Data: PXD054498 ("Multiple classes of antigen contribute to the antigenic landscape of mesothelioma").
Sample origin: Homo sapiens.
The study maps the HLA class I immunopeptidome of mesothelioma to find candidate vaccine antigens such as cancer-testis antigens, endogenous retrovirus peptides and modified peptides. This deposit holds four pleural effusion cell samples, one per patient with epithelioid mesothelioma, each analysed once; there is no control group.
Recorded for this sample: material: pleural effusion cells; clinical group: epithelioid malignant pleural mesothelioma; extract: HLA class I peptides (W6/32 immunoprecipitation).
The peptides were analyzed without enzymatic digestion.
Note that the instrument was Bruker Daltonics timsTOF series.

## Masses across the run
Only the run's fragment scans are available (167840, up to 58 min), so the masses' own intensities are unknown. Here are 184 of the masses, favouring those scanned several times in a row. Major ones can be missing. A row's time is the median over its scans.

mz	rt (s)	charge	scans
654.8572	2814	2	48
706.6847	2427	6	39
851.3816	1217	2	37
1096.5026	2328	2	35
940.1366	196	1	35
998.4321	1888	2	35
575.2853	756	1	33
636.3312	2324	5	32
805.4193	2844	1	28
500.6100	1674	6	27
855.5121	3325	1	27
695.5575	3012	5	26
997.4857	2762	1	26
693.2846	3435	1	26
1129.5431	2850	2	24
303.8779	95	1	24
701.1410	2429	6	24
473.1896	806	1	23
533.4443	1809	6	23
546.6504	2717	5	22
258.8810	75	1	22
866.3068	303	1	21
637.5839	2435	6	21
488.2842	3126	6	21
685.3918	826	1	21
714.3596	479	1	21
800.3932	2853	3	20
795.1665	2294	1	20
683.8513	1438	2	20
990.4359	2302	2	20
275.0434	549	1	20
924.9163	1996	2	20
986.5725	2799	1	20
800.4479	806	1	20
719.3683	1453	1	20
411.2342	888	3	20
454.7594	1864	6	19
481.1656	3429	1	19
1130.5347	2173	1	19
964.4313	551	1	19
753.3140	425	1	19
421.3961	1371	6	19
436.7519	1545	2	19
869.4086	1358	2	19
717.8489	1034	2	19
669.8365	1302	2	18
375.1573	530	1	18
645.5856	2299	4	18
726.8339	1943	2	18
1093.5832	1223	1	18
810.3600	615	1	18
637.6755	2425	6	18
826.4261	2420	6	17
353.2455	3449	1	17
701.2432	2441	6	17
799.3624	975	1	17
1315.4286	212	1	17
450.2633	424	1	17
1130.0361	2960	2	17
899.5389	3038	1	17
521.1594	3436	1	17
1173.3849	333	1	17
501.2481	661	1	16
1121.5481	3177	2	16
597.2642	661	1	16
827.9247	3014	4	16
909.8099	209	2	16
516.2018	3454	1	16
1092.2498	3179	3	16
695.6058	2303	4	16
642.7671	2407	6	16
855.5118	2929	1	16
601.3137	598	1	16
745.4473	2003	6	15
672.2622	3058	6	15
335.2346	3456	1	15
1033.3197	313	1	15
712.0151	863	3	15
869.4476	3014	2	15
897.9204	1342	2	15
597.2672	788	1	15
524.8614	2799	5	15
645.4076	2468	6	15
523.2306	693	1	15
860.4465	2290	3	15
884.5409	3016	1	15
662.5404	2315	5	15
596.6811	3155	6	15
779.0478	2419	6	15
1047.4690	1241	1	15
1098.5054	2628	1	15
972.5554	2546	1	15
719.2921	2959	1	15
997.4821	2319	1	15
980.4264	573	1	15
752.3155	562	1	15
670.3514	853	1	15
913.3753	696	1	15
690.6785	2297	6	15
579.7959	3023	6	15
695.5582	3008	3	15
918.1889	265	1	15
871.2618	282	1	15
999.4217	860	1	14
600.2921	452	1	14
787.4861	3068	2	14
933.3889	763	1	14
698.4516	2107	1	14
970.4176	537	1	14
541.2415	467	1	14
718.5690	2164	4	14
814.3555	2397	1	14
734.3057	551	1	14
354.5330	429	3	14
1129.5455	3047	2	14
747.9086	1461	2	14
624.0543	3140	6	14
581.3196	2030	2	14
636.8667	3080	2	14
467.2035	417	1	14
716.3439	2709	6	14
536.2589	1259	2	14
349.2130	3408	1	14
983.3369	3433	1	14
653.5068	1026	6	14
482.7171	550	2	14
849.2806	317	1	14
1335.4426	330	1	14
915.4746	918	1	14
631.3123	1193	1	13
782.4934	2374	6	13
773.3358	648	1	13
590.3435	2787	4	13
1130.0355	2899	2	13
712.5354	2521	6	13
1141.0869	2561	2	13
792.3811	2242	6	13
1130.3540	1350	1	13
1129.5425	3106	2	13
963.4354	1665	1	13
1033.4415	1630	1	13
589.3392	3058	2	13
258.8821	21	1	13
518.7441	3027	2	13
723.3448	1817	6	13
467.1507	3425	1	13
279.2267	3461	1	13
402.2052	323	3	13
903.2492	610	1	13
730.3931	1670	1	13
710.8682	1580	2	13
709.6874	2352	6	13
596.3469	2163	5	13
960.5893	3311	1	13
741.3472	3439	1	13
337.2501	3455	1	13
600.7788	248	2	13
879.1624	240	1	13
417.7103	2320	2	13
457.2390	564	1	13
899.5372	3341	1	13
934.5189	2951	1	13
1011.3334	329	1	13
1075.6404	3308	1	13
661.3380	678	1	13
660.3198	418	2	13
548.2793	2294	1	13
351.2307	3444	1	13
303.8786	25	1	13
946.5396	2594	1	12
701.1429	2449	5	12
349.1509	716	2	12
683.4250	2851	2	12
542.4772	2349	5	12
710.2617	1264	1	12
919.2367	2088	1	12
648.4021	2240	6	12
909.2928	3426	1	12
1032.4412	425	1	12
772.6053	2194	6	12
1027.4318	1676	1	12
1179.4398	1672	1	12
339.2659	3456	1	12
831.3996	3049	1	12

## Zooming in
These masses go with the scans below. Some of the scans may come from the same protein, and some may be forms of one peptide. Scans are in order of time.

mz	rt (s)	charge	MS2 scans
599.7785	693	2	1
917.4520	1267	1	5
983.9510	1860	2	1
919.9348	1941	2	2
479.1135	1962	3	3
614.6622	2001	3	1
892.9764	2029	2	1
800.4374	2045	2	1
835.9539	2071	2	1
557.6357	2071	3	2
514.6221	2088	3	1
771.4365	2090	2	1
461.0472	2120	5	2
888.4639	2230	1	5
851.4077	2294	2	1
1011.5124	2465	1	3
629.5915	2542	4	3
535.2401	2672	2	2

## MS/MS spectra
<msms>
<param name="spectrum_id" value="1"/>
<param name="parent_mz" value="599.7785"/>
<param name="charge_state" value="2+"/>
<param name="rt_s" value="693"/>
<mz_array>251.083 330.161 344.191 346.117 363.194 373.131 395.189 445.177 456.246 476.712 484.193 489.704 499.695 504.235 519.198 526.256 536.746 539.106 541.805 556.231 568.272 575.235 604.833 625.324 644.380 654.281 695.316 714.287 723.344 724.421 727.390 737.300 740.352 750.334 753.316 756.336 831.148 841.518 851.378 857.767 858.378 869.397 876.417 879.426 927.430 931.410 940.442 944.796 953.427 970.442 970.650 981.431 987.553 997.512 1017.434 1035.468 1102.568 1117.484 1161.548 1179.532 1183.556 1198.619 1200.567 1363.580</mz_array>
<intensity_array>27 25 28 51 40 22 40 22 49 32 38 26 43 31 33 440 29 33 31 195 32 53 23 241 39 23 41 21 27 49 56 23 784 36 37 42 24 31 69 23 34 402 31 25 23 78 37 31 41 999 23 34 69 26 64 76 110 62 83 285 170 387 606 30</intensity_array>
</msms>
What each peak is:
330.16  b3
346.12  internal TED
363.19  y3
476.71  y8-H2O^2
526.26  y4
625.32  y5
740.35  y6
851.38  y7-H2O
869.40  y7
953.43  y8-NH3
970.44  y8
Shortlist: {"EVTEDVYTSR": "firm"}
Source protein: DCC-interacting protein 13-alpha (APPL1, Q9UKG1)

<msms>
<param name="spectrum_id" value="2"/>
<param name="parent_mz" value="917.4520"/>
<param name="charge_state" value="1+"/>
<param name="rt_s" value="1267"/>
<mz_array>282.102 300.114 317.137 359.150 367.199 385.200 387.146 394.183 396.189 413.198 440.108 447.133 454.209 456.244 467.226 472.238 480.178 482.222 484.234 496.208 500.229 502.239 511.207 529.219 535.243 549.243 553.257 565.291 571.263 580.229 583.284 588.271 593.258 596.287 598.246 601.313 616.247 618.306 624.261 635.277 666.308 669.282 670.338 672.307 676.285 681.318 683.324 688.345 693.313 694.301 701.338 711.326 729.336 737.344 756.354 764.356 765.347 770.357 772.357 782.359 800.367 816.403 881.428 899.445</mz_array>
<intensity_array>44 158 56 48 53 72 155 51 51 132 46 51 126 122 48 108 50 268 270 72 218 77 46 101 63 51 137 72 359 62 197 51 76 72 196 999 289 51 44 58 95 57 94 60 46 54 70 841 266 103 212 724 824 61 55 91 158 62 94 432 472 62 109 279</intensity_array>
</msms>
What each peak is:
282.10  internal SPD-H2O
300.11  internal SPD
317.14  b3
387.15  internal SPDS
396.19  b4-H2O
413.20  internal PDSL
484.23  internal PDSLA
511.21  b5-H2O
529.22  b5
598.25  b6-H2O
601.31  y6
616.25  b6
670.34  y7-H2O
688.35  y7
701.34  a7
711.33  b7-H2O
729.34  b7
782.36  b8-H2O
800.37  b8
816.40  y8
899.45  p-H2O
Shortlist: {"TQSPDSLAV": "firm"}
Source protein: Immunoglobulin kappa variable 4-1 (IGKV4-1, P06312)

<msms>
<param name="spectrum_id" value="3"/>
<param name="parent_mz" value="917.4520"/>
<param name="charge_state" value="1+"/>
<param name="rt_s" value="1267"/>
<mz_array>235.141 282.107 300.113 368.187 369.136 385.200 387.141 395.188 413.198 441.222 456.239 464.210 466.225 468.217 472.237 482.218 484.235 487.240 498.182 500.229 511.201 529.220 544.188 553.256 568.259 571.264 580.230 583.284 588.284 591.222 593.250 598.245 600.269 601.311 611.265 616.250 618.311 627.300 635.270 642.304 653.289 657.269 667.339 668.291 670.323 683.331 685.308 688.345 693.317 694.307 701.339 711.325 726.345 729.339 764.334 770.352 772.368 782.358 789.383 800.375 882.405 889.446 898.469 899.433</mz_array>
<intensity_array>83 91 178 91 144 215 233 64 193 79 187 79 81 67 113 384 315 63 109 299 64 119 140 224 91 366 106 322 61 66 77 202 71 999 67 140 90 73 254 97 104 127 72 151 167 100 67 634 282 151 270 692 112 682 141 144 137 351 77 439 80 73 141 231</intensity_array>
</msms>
The same precursor as scan 2 and at about the same time. Recurring here: scan 2's b5, b6, b7, b8, y6 and y7.
What each peak is:
387.14  internal SPDS
484.24  internal PDSLA
511.20  b5-H2O
529.22  b5
598.25  b6-H2O
601.31  y6
616.25  b6
670.32  y7-H2O
688.35  y7
701.34  a7
711.33  b7-H2O
729.34  b7
772.37  a8
782.36  b8-H2O
800.38  b8
899.43  p-H2O
Shortlist: {"TQSPDSLAV": "firm"}
Source protein: Immunoglobulin kappa variable 4-1 (IGKV4-1, P06312)
Looks chimeric with: SPDLSAGTAV, 1+, precursor 917.46. Ions: b3 300.11, b4 413.20, b5 500.23, b6 571.26

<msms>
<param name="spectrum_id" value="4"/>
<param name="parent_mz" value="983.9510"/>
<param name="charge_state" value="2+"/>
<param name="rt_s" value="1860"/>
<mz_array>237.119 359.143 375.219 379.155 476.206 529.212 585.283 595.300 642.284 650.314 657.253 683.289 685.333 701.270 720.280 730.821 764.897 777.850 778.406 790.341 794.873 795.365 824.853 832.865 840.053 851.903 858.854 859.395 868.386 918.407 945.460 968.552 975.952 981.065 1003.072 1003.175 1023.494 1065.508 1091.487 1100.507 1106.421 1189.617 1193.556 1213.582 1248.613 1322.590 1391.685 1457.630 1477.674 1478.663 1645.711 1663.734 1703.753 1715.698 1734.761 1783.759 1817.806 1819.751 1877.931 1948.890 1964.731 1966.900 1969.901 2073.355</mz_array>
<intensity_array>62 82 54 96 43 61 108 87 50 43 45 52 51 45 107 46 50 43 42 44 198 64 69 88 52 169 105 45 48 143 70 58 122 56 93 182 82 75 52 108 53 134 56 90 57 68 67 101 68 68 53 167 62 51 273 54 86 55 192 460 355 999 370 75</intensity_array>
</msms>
What each peak is:
237.12  a2
375.22  y4
379.16  b3
476.21  b4
642.28  internal PNMIDA
720.28  b6
730.82  b13-NH3^2
794.87  y15^2
795.37  y15^2+i
851.90  y16^2
858.85  b16-H2O^2
859.40  b16-NH3^2
918.41  b17^2
945.46  y9
1477.67  b13
1478.66  b13+i
1645.71  b15-H2O
1663.73  b15
1734.76  b16
1817.81  b17-H2O
1966.90  p
Shortlist: {"TYNPDESSKPNMIDAATL": "firm"}
Source protein: Fibrinogen gamma chain (FGG, P02679)

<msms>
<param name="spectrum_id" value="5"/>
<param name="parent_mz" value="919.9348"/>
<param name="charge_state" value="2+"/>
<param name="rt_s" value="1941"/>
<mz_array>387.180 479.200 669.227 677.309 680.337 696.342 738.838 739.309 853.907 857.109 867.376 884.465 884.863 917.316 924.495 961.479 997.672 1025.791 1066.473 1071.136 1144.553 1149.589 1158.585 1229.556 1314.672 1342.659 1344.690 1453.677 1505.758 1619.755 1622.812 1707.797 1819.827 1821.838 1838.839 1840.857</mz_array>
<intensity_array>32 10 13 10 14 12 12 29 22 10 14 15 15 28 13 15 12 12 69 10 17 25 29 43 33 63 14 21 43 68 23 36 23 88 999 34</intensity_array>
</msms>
What each peak is:
479.20  y4-H2O
696.34  b6
739.31  y6
853.91  b14^2
867.38  y7
1229.56  b10
1314.67  a11
1342.66  b11
1505.76  b12
1619.76  b13
1838.84  p
Shortlist: {"HDSSIRYLQEIYNSN": "firm"}
Source protein: Fibrinogen gamma chain (FGG, P02679)

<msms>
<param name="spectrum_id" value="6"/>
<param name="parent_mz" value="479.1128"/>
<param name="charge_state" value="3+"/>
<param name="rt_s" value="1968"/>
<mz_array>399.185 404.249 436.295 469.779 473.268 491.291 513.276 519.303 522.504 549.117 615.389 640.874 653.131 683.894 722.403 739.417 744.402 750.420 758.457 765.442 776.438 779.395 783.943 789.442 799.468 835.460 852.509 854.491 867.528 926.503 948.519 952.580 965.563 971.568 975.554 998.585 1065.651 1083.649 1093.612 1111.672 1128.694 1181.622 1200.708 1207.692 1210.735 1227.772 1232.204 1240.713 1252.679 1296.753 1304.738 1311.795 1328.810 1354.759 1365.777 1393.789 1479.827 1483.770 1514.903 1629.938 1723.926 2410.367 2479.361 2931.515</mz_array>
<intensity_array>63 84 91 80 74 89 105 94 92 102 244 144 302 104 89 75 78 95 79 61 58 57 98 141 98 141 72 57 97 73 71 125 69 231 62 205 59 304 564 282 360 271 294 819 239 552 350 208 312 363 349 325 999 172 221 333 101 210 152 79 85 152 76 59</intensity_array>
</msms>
What each peak is: no assignments
Shortlist: no confident match

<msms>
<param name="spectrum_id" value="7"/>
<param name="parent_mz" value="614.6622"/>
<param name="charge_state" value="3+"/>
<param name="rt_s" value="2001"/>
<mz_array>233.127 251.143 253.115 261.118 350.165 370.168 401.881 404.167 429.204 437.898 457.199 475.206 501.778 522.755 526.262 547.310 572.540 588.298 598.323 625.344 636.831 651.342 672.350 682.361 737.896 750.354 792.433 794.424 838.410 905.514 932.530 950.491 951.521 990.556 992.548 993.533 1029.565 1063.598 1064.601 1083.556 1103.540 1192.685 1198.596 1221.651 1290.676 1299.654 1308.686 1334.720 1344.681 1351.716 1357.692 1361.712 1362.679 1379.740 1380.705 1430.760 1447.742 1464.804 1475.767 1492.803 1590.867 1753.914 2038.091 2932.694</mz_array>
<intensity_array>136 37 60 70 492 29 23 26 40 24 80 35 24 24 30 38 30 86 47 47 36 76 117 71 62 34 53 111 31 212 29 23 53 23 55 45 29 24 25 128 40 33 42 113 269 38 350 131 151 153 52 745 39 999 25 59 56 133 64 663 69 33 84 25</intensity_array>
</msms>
What each peak is:
233.13  internal PY-CO
253.12  y2
261.12  internal PY
350.17  y3
429.20  b4
737.90  b14-H2O^2
792.43  b7
905.51  b8
992.55  b9
1221.65  b11
1290.68  b12-H2O
1308.69  b12
1351.72  a13
1361.71  b13-H2O
1362.68  b13-NH3
1379.74  b13
1464.80  a14
1475.77  b14-NH3
1492.80  b14
Shortlist: {"GNEKIHLISTQSAIPYA": "firm"}
Source protein: Fibrinogen gamma chain (FGG, P02679)

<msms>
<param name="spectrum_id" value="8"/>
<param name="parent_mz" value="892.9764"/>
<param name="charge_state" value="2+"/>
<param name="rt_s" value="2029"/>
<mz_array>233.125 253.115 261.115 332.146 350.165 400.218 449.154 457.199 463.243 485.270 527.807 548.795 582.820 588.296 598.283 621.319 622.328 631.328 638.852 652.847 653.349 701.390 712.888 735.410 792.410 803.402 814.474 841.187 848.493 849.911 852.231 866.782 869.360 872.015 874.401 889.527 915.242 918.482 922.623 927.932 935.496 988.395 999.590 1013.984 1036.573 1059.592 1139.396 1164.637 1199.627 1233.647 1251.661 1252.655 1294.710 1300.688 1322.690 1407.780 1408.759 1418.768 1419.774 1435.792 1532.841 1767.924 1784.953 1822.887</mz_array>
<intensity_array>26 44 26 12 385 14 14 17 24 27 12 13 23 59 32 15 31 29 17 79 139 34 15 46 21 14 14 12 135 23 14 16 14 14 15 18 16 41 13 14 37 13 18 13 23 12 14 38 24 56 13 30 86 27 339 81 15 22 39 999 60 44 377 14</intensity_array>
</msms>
Relative to scan 7, this peptide measures about 57.03 Da lighter. Recurring here: that scan's y2 and y3. Moved by the same mass: scan 7's b7 to 735.41 (b6 here), b8 to 848.49 (b7 here), b11 to 1164.64 (b10 here), b12 to 1251.66 (b11 here), b13 to 1322.69 (b12 here).
What each peak is:
253.12  y2
350.17  y3
400.22  internal QSAI
463.24  y4
485.27  b4
582.82  b10^2
621.32  y6
622.33  b5
652.85  b12-H2O^2
653.35  b12-NH3^2
735.41  b6
848.49  b7
918.48  b8-NH3
935.50  b8
1036.57  b9
1164.64  b10
1233.65  b11-H2O
1251.66  b11
1294.71  a12
1300.69  y12
1322.69  b12
1407.78  a13
1418.77  b13-NH3
1435.79  b13
1532.84  b14
1784.95  p
Shortlist: {"NEKIHLISTQSAIPYA": "firm"}
Source protein: Fibrinogen gamma chain (FGG, P02679)

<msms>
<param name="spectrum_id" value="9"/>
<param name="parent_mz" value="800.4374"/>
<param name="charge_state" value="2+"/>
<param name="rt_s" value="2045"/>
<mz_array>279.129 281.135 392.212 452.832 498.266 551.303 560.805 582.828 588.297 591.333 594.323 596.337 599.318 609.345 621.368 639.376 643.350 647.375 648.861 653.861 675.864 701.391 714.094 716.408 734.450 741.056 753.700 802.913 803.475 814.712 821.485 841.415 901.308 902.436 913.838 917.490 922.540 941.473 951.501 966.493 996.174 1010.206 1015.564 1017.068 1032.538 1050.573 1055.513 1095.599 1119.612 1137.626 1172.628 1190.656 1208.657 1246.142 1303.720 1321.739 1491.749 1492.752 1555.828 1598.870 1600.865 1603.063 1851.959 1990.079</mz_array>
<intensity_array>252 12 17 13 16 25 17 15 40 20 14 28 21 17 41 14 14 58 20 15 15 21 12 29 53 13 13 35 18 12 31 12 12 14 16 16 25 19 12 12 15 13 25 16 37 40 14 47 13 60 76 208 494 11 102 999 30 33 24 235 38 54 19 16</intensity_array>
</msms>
What each peak is:
279.13  y2
392.21  y3
560.81  b10-NH3^2
621.37  b5
701.39  b13-NH3^2
734.45  b6
803.48  b7-H2O
821.49  b7
922.54  b8
1050.57  b9
1119.61  b10-H2O
1137.63  b10
1190.66  b11-H2O
1208.66  b11
1303.72  b12-H2O
1321.74  b12
Shortlist: {"EKIHLISTQSAIPY": "firm"}
Source protein: Fibrinogen gamma chain (FGG, P02679)

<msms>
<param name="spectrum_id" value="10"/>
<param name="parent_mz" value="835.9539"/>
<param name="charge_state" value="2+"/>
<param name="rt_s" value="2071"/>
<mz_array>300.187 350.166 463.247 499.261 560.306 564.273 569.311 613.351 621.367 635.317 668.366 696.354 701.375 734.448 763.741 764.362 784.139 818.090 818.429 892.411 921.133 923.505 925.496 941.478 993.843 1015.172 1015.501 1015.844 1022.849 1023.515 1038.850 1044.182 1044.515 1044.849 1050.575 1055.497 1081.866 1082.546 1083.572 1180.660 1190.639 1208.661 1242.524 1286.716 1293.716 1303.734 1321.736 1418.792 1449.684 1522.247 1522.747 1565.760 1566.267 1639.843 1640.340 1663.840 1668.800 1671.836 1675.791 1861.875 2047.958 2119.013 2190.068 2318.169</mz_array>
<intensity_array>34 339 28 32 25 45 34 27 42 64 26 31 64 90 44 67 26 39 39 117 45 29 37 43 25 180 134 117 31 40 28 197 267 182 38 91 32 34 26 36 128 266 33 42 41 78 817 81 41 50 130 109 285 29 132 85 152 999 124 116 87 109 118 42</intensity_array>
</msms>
Relative to scan 9, the neutral mass is about 71.03 Da heavier. The peaks in common include scan 9's b5, b6, b9, b11 and b12. Moved by the same mass: scan 9's y2 to 350.17 (y3 here), y3 to 463.25 (y4 here).
What each peak is:
350.17  y3
463.25  y4
560.31  b10-H2O^2
569.31  b10^2
621.37  b5
701.38  b13-NH3^2
734.45  b6
1050.58  b9
1180.66  a11
1190.64  b11-H2O
1208.66  b11
1303.73  b12-H2O
1321.74  b12
1418.79  b13
Shortlist: {"EKIHLISTQSAIPYA": "firm"}
Source protein: Fibrinogen gamma chain (FGG, P02679)

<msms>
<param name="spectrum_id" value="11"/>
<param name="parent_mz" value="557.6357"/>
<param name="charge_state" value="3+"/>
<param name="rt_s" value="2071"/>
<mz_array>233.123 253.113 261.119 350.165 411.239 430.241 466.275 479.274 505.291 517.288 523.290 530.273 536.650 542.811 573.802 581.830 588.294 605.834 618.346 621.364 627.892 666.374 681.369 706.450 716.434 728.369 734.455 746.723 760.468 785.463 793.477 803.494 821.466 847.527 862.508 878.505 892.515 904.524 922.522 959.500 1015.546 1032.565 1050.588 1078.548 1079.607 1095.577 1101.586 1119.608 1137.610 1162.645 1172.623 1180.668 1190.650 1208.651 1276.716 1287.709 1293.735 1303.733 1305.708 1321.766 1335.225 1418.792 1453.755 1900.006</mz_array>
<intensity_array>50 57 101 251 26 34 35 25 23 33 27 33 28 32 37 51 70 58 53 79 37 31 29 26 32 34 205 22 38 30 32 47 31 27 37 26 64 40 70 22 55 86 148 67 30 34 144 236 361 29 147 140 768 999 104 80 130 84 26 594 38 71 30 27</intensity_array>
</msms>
Same neutral mass as scan 10, at another charge and at about the same time. Recurring here: that scan's b5, b6, b9, b11, b13 and y3.
What each peak is:
233.12  internal PY-CO
253.11  y2
261.12  internal PY
350.17  y3
411.24  b7^2
517.29  b9-NH3^2
621.36  b5
706.45  a6
716.43  b6-H2O
734.46  b6
793.48  a7
803.49  b7-H2O
821.47  b7
904.52  b8-H2O
922.52  b8
1032.57  b9-H2O
1050.59  b9
1119.61  b10-H2O
1137.61  b10
1180.67  a11
1190.65  b11-H2O
1208.65  b11
1293.74  a12
1303.73  b12-H2O
1321.77  b12
1418.79  b13
Shortlist: {"EKIHLISTQSAIPYA": "firm"}
Source protein: Fibrinogen gamma chain (FGG, P02679)

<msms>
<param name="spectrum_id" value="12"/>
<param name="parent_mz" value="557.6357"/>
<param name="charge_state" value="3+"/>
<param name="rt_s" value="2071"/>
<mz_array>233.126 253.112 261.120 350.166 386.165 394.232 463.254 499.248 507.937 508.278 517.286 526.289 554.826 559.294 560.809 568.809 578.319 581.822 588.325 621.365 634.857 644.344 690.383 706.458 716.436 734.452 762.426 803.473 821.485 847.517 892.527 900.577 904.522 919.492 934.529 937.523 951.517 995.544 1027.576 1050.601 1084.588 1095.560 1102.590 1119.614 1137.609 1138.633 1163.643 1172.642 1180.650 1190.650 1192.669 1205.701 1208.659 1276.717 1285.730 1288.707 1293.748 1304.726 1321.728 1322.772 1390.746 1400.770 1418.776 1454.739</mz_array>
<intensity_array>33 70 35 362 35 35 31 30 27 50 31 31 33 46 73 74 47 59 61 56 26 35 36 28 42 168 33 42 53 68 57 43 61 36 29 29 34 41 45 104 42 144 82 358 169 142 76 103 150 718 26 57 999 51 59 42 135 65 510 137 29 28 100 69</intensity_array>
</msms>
The same precursor as scan 11 and at about the same time. Shared peaks include that scan's b6, b7, b9, b10, b11, b13, y2 and y3.
What each peak is:
233.13  internal PY-CO
253.11  y2
261.12  internal PY
350.17  y3
463.25  y4
508.28  b4
517.29  b9-NH3^2
560.81  b10-NH3^2
621.37  b5
706.46  a6
716.44  b6-H2O
734.45  b6
762.43  y14-H2O^2
803.47  b7-H2O
821.49  b7
904.52  b8-H2O
1050.60  b9
1119.61  b10-H2O
1137.61  b10
1163.64  y11
1180.65  a11
1190.65  b11-H2O
1208.66  b11
1293.75  a12
1304.73  b12-NH3
1321.73  b12
1400.77  b13-H2O
1418.78  b13
Shortlist: {"EKIHLISTQSAIPYA": "firm"}
Source protein: Fibrinogen gamma chain (FGG, P02679)

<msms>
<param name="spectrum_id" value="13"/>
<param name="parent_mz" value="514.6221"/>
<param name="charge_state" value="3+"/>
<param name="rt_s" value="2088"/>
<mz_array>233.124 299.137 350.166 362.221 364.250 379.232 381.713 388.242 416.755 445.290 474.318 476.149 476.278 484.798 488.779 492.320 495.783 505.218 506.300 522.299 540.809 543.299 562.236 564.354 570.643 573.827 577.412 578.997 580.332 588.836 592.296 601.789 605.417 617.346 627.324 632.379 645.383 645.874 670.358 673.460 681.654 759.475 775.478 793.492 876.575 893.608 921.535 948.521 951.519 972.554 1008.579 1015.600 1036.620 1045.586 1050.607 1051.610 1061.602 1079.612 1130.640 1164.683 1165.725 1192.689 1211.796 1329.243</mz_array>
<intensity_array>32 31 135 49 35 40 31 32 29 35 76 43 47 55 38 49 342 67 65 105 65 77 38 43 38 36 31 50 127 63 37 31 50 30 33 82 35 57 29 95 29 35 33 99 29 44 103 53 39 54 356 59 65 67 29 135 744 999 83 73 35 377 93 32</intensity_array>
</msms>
Against scan 11, this peptide measures about 129.04 Da lighter. The peaks in common include that scan's y3. Moved by the same mass: that scan's b5 to 492.32 (b4 here), b6 to 605.42 (b5 here), b8 to 793.49 (b7 here), b9 to 921.54 (b8 here), b10 to 1008.58 (b9 here).
What each peak is:
350.17  y3
362.22  b3-NH3
379.23  b3
388.24  b7-H2O^2
474.32  b4-H2O
492.32  b4
495.78  b9-H2O^2
577.41  a5
605.42  b5
645.38  b12^2
775.48  b7-H2O
793.49  b7
921.54  b8
1008.58  b9
1051.61  a10
1061.60  b10-H2O
1079.61  b10
1164.68  a11
1192.69  b11
Shortlist: {"KIHLISTQSAIPYA": "firm"}
Source protein: Fibrinogen gamma chain (FGG, P02679)

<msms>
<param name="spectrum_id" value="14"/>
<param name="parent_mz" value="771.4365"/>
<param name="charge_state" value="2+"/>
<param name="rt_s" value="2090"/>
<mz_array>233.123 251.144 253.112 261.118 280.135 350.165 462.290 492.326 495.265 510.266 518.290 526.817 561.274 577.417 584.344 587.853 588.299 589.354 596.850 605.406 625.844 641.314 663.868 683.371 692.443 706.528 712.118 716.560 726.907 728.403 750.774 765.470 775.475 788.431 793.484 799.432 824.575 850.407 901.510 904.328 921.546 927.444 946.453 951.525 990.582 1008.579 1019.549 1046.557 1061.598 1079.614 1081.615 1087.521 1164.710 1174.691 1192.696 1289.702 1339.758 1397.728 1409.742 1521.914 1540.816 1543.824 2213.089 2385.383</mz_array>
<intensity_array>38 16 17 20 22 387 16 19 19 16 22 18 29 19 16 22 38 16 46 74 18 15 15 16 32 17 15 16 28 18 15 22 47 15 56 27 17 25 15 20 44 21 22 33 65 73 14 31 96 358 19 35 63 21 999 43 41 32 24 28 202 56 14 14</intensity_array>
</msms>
The same neutral mass as scan 13, in a different charge state and at about the same time. Shared peaks include that scan's b4, b5, b7, b8, b9, b10, b11 and y3.
What each peak is:
233.12  internal PY-CO
251.14  internal IH
253.11  y2
261.12  internal PY
350.17  y3
492.33  b4
577.42  a5
587.85  b11-H2O^2
596.85  b11^2
605.41  b5
692.44  b6
726.91  b13^2
775.48  b7-H2O
793.48  b7
850.41  y8
921.55  b8
990.58  b9-H2O
1008.58  b9
1061.60  b10-H2O
1079.61  b10
1164.71  a11
1174.69  b11-H2O
1192.70  b11
Shortlist: {"KIHLISTQSAIPYA": "firm"}
Source protein: Fibrinogen gamma chain (FGG, P02679)

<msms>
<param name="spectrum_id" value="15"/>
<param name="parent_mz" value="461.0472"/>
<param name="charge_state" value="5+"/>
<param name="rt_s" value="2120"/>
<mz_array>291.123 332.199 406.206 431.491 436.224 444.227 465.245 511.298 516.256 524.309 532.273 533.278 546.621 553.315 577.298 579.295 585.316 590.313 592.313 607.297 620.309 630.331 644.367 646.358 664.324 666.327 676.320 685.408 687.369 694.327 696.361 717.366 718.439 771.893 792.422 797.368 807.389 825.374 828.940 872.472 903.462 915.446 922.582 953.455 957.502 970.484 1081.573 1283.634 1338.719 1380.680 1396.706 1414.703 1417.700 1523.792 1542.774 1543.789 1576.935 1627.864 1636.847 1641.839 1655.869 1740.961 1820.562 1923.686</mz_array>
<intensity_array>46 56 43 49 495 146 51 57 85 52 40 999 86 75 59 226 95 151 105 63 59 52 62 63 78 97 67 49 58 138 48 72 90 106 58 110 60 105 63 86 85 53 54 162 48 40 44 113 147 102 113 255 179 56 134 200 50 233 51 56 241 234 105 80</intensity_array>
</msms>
What each peak is:
436.22  y3
444.23  b3
516.26  y4-NH3
532.27  b8-H2O^2
533.28  y4
579.30  a4
590.31  b14^3
607.30  b4
646.36  y5
666.33  a5
676.32  b5-H2O
694.33  b5
771.89  b12^2
797.37  a6
825.37  b6
953.46  b7
1081.57  b8
1283.63  b10
1396.71  b11-H2O
1414.70  b11
1542.77  b12
1543.79  b12+i
1627.86  a13
1655.87  b13
Shortlist: {"TRWYSMKKTTMKIIPFNR": "firm"}
Source protein: Fibrinogen gamma chain (FGG, P02679)

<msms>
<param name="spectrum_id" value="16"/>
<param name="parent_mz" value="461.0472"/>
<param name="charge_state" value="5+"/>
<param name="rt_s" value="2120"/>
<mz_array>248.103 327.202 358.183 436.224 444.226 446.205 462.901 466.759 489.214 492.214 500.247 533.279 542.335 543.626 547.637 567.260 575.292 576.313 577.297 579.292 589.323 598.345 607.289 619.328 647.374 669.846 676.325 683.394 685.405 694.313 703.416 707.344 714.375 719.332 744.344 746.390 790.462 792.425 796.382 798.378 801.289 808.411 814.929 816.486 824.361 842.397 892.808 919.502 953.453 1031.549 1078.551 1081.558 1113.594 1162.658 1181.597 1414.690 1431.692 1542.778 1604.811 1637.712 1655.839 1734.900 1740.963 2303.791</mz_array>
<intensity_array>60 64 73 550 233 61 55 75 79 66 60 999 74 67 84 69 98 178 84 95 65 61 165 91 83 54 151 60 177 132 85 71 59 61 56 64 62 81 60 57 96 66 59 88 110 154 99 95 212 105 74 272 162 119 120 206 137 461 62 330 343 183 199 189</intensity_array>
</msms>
Same precursor as scan 15 and at about the same time. Shared peaks include that scan's b5, b7, b8, b11, b12, b13, y3 and y4.
What each peak is:
436.22  y3
444.23  b3
533.28  y4
579.29  a4
607.29  b4
676.33  b5-H2O
694.31  b5
953.45  b7
1081.56  b8
1414.69  b11
1542.78  b12
1655.84  b13
Shortlist: {"TRWYSMKKTTMKIIPFNR": "firm"}
Source protein: Fibrinogen gamma chain (FGG, P02679)

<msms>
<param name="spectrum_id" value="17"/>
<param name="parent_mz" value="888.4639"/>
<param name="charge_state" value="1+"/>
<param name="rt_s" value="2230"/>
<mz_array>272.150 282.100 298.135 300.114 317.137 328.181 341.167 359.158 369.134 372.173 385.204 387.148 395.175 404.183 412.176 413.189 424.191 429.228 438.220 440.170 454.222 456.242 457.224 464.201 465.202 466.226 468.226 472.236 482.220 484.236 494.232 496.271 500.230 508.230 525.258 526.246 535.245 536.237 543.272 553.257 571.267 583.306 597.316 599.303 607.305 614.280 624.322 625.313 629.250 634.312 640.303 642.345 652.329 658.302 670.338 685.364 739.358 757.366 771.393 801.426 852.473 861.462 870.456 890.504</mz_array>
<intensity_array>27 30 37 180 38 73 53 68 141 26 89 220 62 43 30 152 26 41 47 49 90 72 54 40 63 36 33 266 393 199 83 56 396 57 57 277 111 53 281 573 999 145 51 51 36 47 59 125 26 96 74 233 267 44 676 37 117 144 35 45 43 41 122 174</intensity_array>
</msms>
What each peak is:
300.11  b3
359.16  a4
369.13  b4-H2O
387.15  b4
472.24  a5
482.22  b5-H2O
484.24  internal PDSLA
500.23  b5
543.27  a6
553.26  b6-H2O
571.27  b6
583.31  internal PDSLAV
642.35  a7
652.33  b7-H2O
670.34  b7
739.36  b8-H2O
757.37  b8
801.43  y8
870.46  p-H2O
Shortlist: {"SPDSLAVSL": "firm"}
Source protein: Immunoglobulin kappa variable 4-1 (IGKV4-1, P06312)

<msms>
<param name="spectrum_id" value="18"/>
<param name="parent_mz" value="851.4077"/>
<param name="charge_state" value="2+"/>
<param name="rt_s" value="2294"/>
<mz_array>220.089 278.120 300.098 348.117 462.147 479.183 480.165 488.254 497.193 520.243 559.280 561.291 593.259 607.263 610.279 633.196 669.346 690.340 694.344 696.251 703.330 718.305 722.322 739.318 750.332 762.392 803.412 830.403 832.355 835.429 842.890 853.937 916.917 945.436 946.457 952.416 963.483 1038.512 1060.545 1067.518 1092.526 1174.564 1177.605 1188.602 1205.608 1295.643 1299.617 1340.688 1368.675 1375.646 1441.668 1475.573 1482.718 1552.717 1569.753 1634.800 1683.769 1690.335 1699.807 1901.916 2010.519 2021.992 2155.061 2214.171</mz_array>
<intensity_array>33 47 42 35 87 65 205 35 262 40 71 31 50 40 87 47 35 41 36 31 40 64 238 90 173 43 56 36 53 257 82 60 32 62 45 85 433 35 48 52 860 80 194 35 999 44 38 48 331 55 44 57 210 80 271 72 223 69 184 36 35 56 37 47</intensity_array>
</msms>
Compared with scan 5, this peptide measures about 137.05 Da lighter. Recurring here: that scan's y6. Shifted by that mass: scan 5's b6 to 559.28 (b5 here), b10 to 1092.53 (b9 here), b11 to 1205.61 (b10 here), b12 to 1368.68 (b11 here), b13 to 1482.72 (b12 here).
What each peak is:
220.09  y2
479.18  y4-H2O
480.17  y4-NH3
497.19  y4
520.24  internal EIYN
559.28  b5
593.26  y5-NH3
610.28  y5
739.32  y6
835.43  b7
842.89  p-NH3^2
946.46  b8-NH3
963.48  b8
1092.53  b9
1177.61  a10
1188.60  b10-NH3
1205.61  b10
1299.62  y10
1340.69  a11
1368.68  b11
1482.72  b12
1552.72  b13-NH3
1569.75  b13
Shortlist: {"DSSIRYLQEIYNSN": "firm"}
Source protein: Fibrinogen gamma chain (FGG, P02679)

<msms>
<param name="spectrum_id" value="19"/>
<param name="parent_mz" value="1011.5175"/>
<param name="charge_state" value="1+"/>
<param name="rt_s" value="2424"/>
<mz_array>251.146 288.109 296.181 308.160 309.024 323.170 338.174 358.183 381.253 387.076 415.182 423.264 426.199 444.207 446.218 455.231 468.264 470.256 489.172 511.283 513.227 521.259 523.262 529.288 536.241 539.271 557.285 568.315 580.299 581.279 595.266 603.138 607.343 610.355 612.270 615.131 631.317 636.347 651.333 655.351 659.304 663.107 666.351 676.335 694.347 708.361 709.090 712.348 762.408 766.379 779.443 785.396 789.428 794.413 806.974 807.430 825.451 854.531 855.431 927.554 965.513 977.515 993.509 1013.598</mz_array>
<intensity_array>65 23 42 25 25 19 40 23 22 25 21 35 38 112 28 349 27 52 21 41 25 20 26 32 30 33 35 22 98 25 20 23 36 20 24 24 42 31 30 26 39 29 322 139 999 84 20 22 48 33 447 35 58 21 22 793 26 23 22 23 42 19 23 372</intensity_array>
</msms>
What each peak is:
251.15  internal IH
338.17  internal SIH
426.20  b5-H2O
444.21  b5
455.23  y3
529.29  a6
539.27  b6-H2O
557.29  b6
568.32  y4
655.35  y5
666.35  a7
676.34  b7-H2O
694.35  b7
766.38  y6-H2O
779.44  a8
789.43  b8-H2O
807.43  b8
855.43  y7
993.51  p-H2O
Shortlist: {"GVAESIHLW": "firm"}
Source protein: WD repeat-containing protein 18 (WDR18, Q9BV38)

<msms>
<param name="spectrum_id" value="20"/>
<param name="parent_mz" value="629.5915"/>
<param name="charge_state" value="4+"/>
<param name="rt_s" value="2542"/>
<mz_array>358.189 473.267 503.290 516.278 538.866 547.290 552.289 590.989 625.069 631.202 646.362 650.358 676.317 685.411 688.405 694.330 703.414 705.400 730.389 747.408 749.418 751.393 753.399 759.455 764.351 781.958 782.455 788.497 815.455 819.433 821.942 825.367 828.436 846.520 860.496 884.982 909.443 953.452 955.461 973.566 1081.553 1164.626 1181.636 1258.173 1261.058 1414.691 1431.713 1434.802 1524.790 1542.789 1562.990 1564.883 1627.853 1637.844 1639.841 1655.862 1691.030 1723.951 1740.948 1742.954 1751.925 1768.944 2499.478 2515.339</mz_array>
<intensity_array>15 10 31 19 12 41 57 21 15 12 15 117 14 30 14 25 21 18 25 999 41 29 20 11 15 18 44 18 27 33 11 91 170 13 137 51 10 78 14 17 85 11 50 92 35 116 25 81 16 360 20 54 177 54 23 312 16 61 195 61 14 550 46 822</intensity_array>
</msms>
Compared with scan 15, this peptide measures about 214.14 Da heavier. The peaks in common include that scan's b5, b6, b7, b8, b11, b12 and b13. Shifted by that mass: scan 15's y3 to 650.36 (y5 here), y4 to 747.41 (y6 here), y5 to 860.50 (y7 here).
What each peak is:
503.29  y4
650.36  y5
676.32  b5-H2O
694.33  b5
730.39  y6-NH3
747.41  y6
753.40  y18^3
781.96  y13^2
819.43  b13-H2O^2
825.37  b6
828.44  b13^2
860.50  y7
884.98  b14^2
953.45  b7
973.57  y8
1081.55  b8
1258.17  p^2
1414.69  b11
1434.80  y12
1524.79  b12-H2O
1542.79  b12
1627.85  a13
1637.84  b13-H2O
1655.86  b13
1740.95  a14
1751.93  b14-NH3
1768.94  b14
2515.34  p
Shortlist: {"TRWYSMKKTTMKIIPFNRLT": "firm"}
Source protein: Fibrinogen gamma chain (FGG, P02679)

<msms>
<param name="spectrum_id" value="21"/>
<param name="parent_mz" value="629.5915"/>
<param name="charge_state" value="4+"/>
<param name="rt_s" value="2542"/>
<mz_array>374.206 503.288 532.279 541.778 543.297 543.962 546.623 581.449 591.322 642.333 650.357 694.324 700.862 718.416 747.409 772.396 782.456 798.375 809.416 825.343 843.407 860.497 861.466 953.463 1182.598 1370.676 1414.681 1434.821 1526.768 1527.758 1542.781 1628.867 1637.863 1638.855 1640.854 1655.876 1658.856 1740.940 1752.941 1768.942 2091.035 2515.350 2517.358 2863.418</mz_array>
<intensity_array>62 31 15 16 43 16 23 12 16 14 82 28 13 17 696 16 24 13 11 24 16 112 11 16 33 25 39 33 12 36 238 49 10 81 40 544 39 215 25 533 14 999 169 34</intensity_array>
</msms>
Same precursor as scan 20 and at about the same time. Shared peaks include scan 20's b12, b13, b14, y4, y5, y6, y7 and y12.
What each peak is:
374.21  y6^2
503.29  y4
532.28  b8-H2O^2
642.33  b10^2
650.36  y5
694.32  b5
747.41  y6
860.50  y7
953.46  b7
1182.60  b9
1414.68  b11
1434.82  y12
1542.78  b12
1637.86  b13-H2O
1638.86  b13-NH3
1655.88  b13
1740.94  a14
1768.94  b14
2515.35  p
Shortlist: {"TRWYSMKKTTMKIIPFNRLT": "firm"}
Source protein: Fibrinogen gamma chain (FGG, P02679)

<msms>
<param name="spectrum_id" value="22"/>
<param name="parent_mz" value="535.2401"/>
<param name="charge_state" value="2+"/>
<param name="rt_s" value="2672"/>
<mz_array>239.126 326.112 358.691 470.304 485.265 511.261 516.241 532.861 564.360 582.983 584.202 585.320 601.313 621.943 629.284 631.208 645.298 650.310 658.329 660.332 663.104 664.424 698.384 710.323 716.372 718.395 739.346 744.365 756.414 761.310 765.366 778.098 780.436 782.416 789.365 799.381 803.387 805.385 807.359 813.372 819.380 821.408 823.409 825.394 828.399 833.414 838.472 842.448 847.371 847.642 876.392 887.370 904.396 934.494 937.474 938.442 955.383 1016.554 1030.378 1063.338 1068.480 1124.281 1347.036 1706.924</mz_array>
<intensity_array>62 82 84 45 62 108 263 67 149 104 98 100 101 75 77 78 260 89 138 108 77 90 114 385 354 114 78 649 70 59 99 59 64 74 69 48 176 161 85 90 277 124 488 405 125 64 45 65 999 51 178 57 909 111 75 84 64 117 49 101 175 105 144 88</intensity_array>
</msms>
What each peak is:
326.11  y3
645.30  b5
710.32  y6
716.37  a6
744.37  b6
805.39  y7-H2O
819.38  a7
823.41  y7
847.37  b7
876.39  a8
887.37  b8-NH3
904.40  b8
Shortlist: {"DMIREVCGF": "firm"}
Source protein: Large ribosomal subunit protein eL36 (RPL36, Q9Y3U8)

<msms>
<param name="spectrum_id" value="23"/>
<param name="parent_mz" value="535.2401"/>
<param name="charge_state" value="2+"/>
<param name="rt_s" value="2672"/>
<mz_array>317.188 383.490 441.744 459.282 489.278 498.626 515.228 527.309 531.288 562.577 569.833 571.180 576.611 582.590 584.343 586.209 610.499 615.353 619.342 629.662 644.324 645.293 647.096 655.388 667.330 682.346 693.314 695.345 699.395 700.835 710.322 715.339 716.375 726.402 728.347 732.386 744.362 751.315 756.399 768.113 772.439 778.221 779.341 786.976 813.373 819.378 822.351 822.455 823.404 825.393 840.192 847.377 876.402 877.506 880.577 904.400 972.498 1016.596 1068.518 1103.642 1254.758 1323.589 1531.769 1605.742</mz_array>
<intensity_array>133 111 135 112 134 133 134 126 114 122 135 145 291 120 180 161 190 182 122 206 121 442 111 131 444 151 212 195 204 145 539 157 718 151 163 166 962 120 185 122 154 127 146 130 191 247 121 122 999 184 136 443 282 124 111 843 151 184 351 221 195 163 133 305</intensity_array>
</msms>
Same precursor as scan 22 and at about the same time. The peaks in common include scan 22's b5, b6, b7, b8, y6 and y7.
What each peak is:
645.29  b5
710.32  y6
716.38  a6
744.36  b6
819.38  a7
823.40  y7
847.38  b7
876.40  a8
904.40  b8
Shortlist: {"DMIREVCGF": "firm"}
Source protein: Large ribosomal subunit protein eL36 (RPL36, Q9Y3U8)

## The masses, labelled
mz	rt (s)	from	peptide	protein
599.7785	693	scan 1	EVTEDVYTSR	APPL1
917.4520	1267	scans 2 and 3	TQSPDSLAV	IGKV4-1
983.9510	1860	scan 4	TYNPDESSKPNMIDAATL	FGG
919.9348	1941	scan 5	HDSSIRYLQEIYNSN	FGG
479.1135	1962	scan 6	unlabelled	-
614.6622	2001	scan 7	GNEKIHLISTQSAIPYA	FGG
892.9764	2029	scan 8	NEKIHLISTQSAIPYA	FGG
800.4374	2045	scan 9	EKIHLISTQSAIPY	FGG
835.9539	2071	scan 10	EKIHLISTQSAIPYA	FGG
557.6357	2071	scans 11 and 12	EKIHLISTQSAIPYA	FGG
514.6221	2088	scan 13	KIHLISTQSAIPYA	FGG
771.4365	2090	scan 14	KIHLISTQSAIPYA	FGG
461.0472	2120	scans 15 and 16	TRWYSMKKTTMKIIPFNR	FGG
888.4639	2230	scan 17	SPDSLAVSL	IGKV4-1
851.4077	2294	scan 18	DSSIRYLQEIYNSN	FGG
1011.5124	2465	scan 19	GVAESIHLW	WDR18
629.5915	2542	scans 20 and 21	TRWYSMKKTTMKIIPFNRLT	FGG
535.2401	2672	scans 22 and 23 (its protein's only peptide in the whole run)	DMIREVCGF	RPL36 (rests on one peptide)

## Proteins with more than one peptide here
- Scans 2, 3 and 17: 2 peptides of Immunoglobulin kappa variable 4-1 (IGKV4-1, P06312). These scans cover residues 25-35 of its 121 residues.
- Scans 4, 5, 7, 8, 9, 10, 11, 12, 13, 14, 15, 16, 18, 20 and 21: 10 peptides of Fibrinogen gamma chain (FGG, P02679). These scans cover residues 93-110, 129-143, 255-271 and 400-419 of its 453 residues.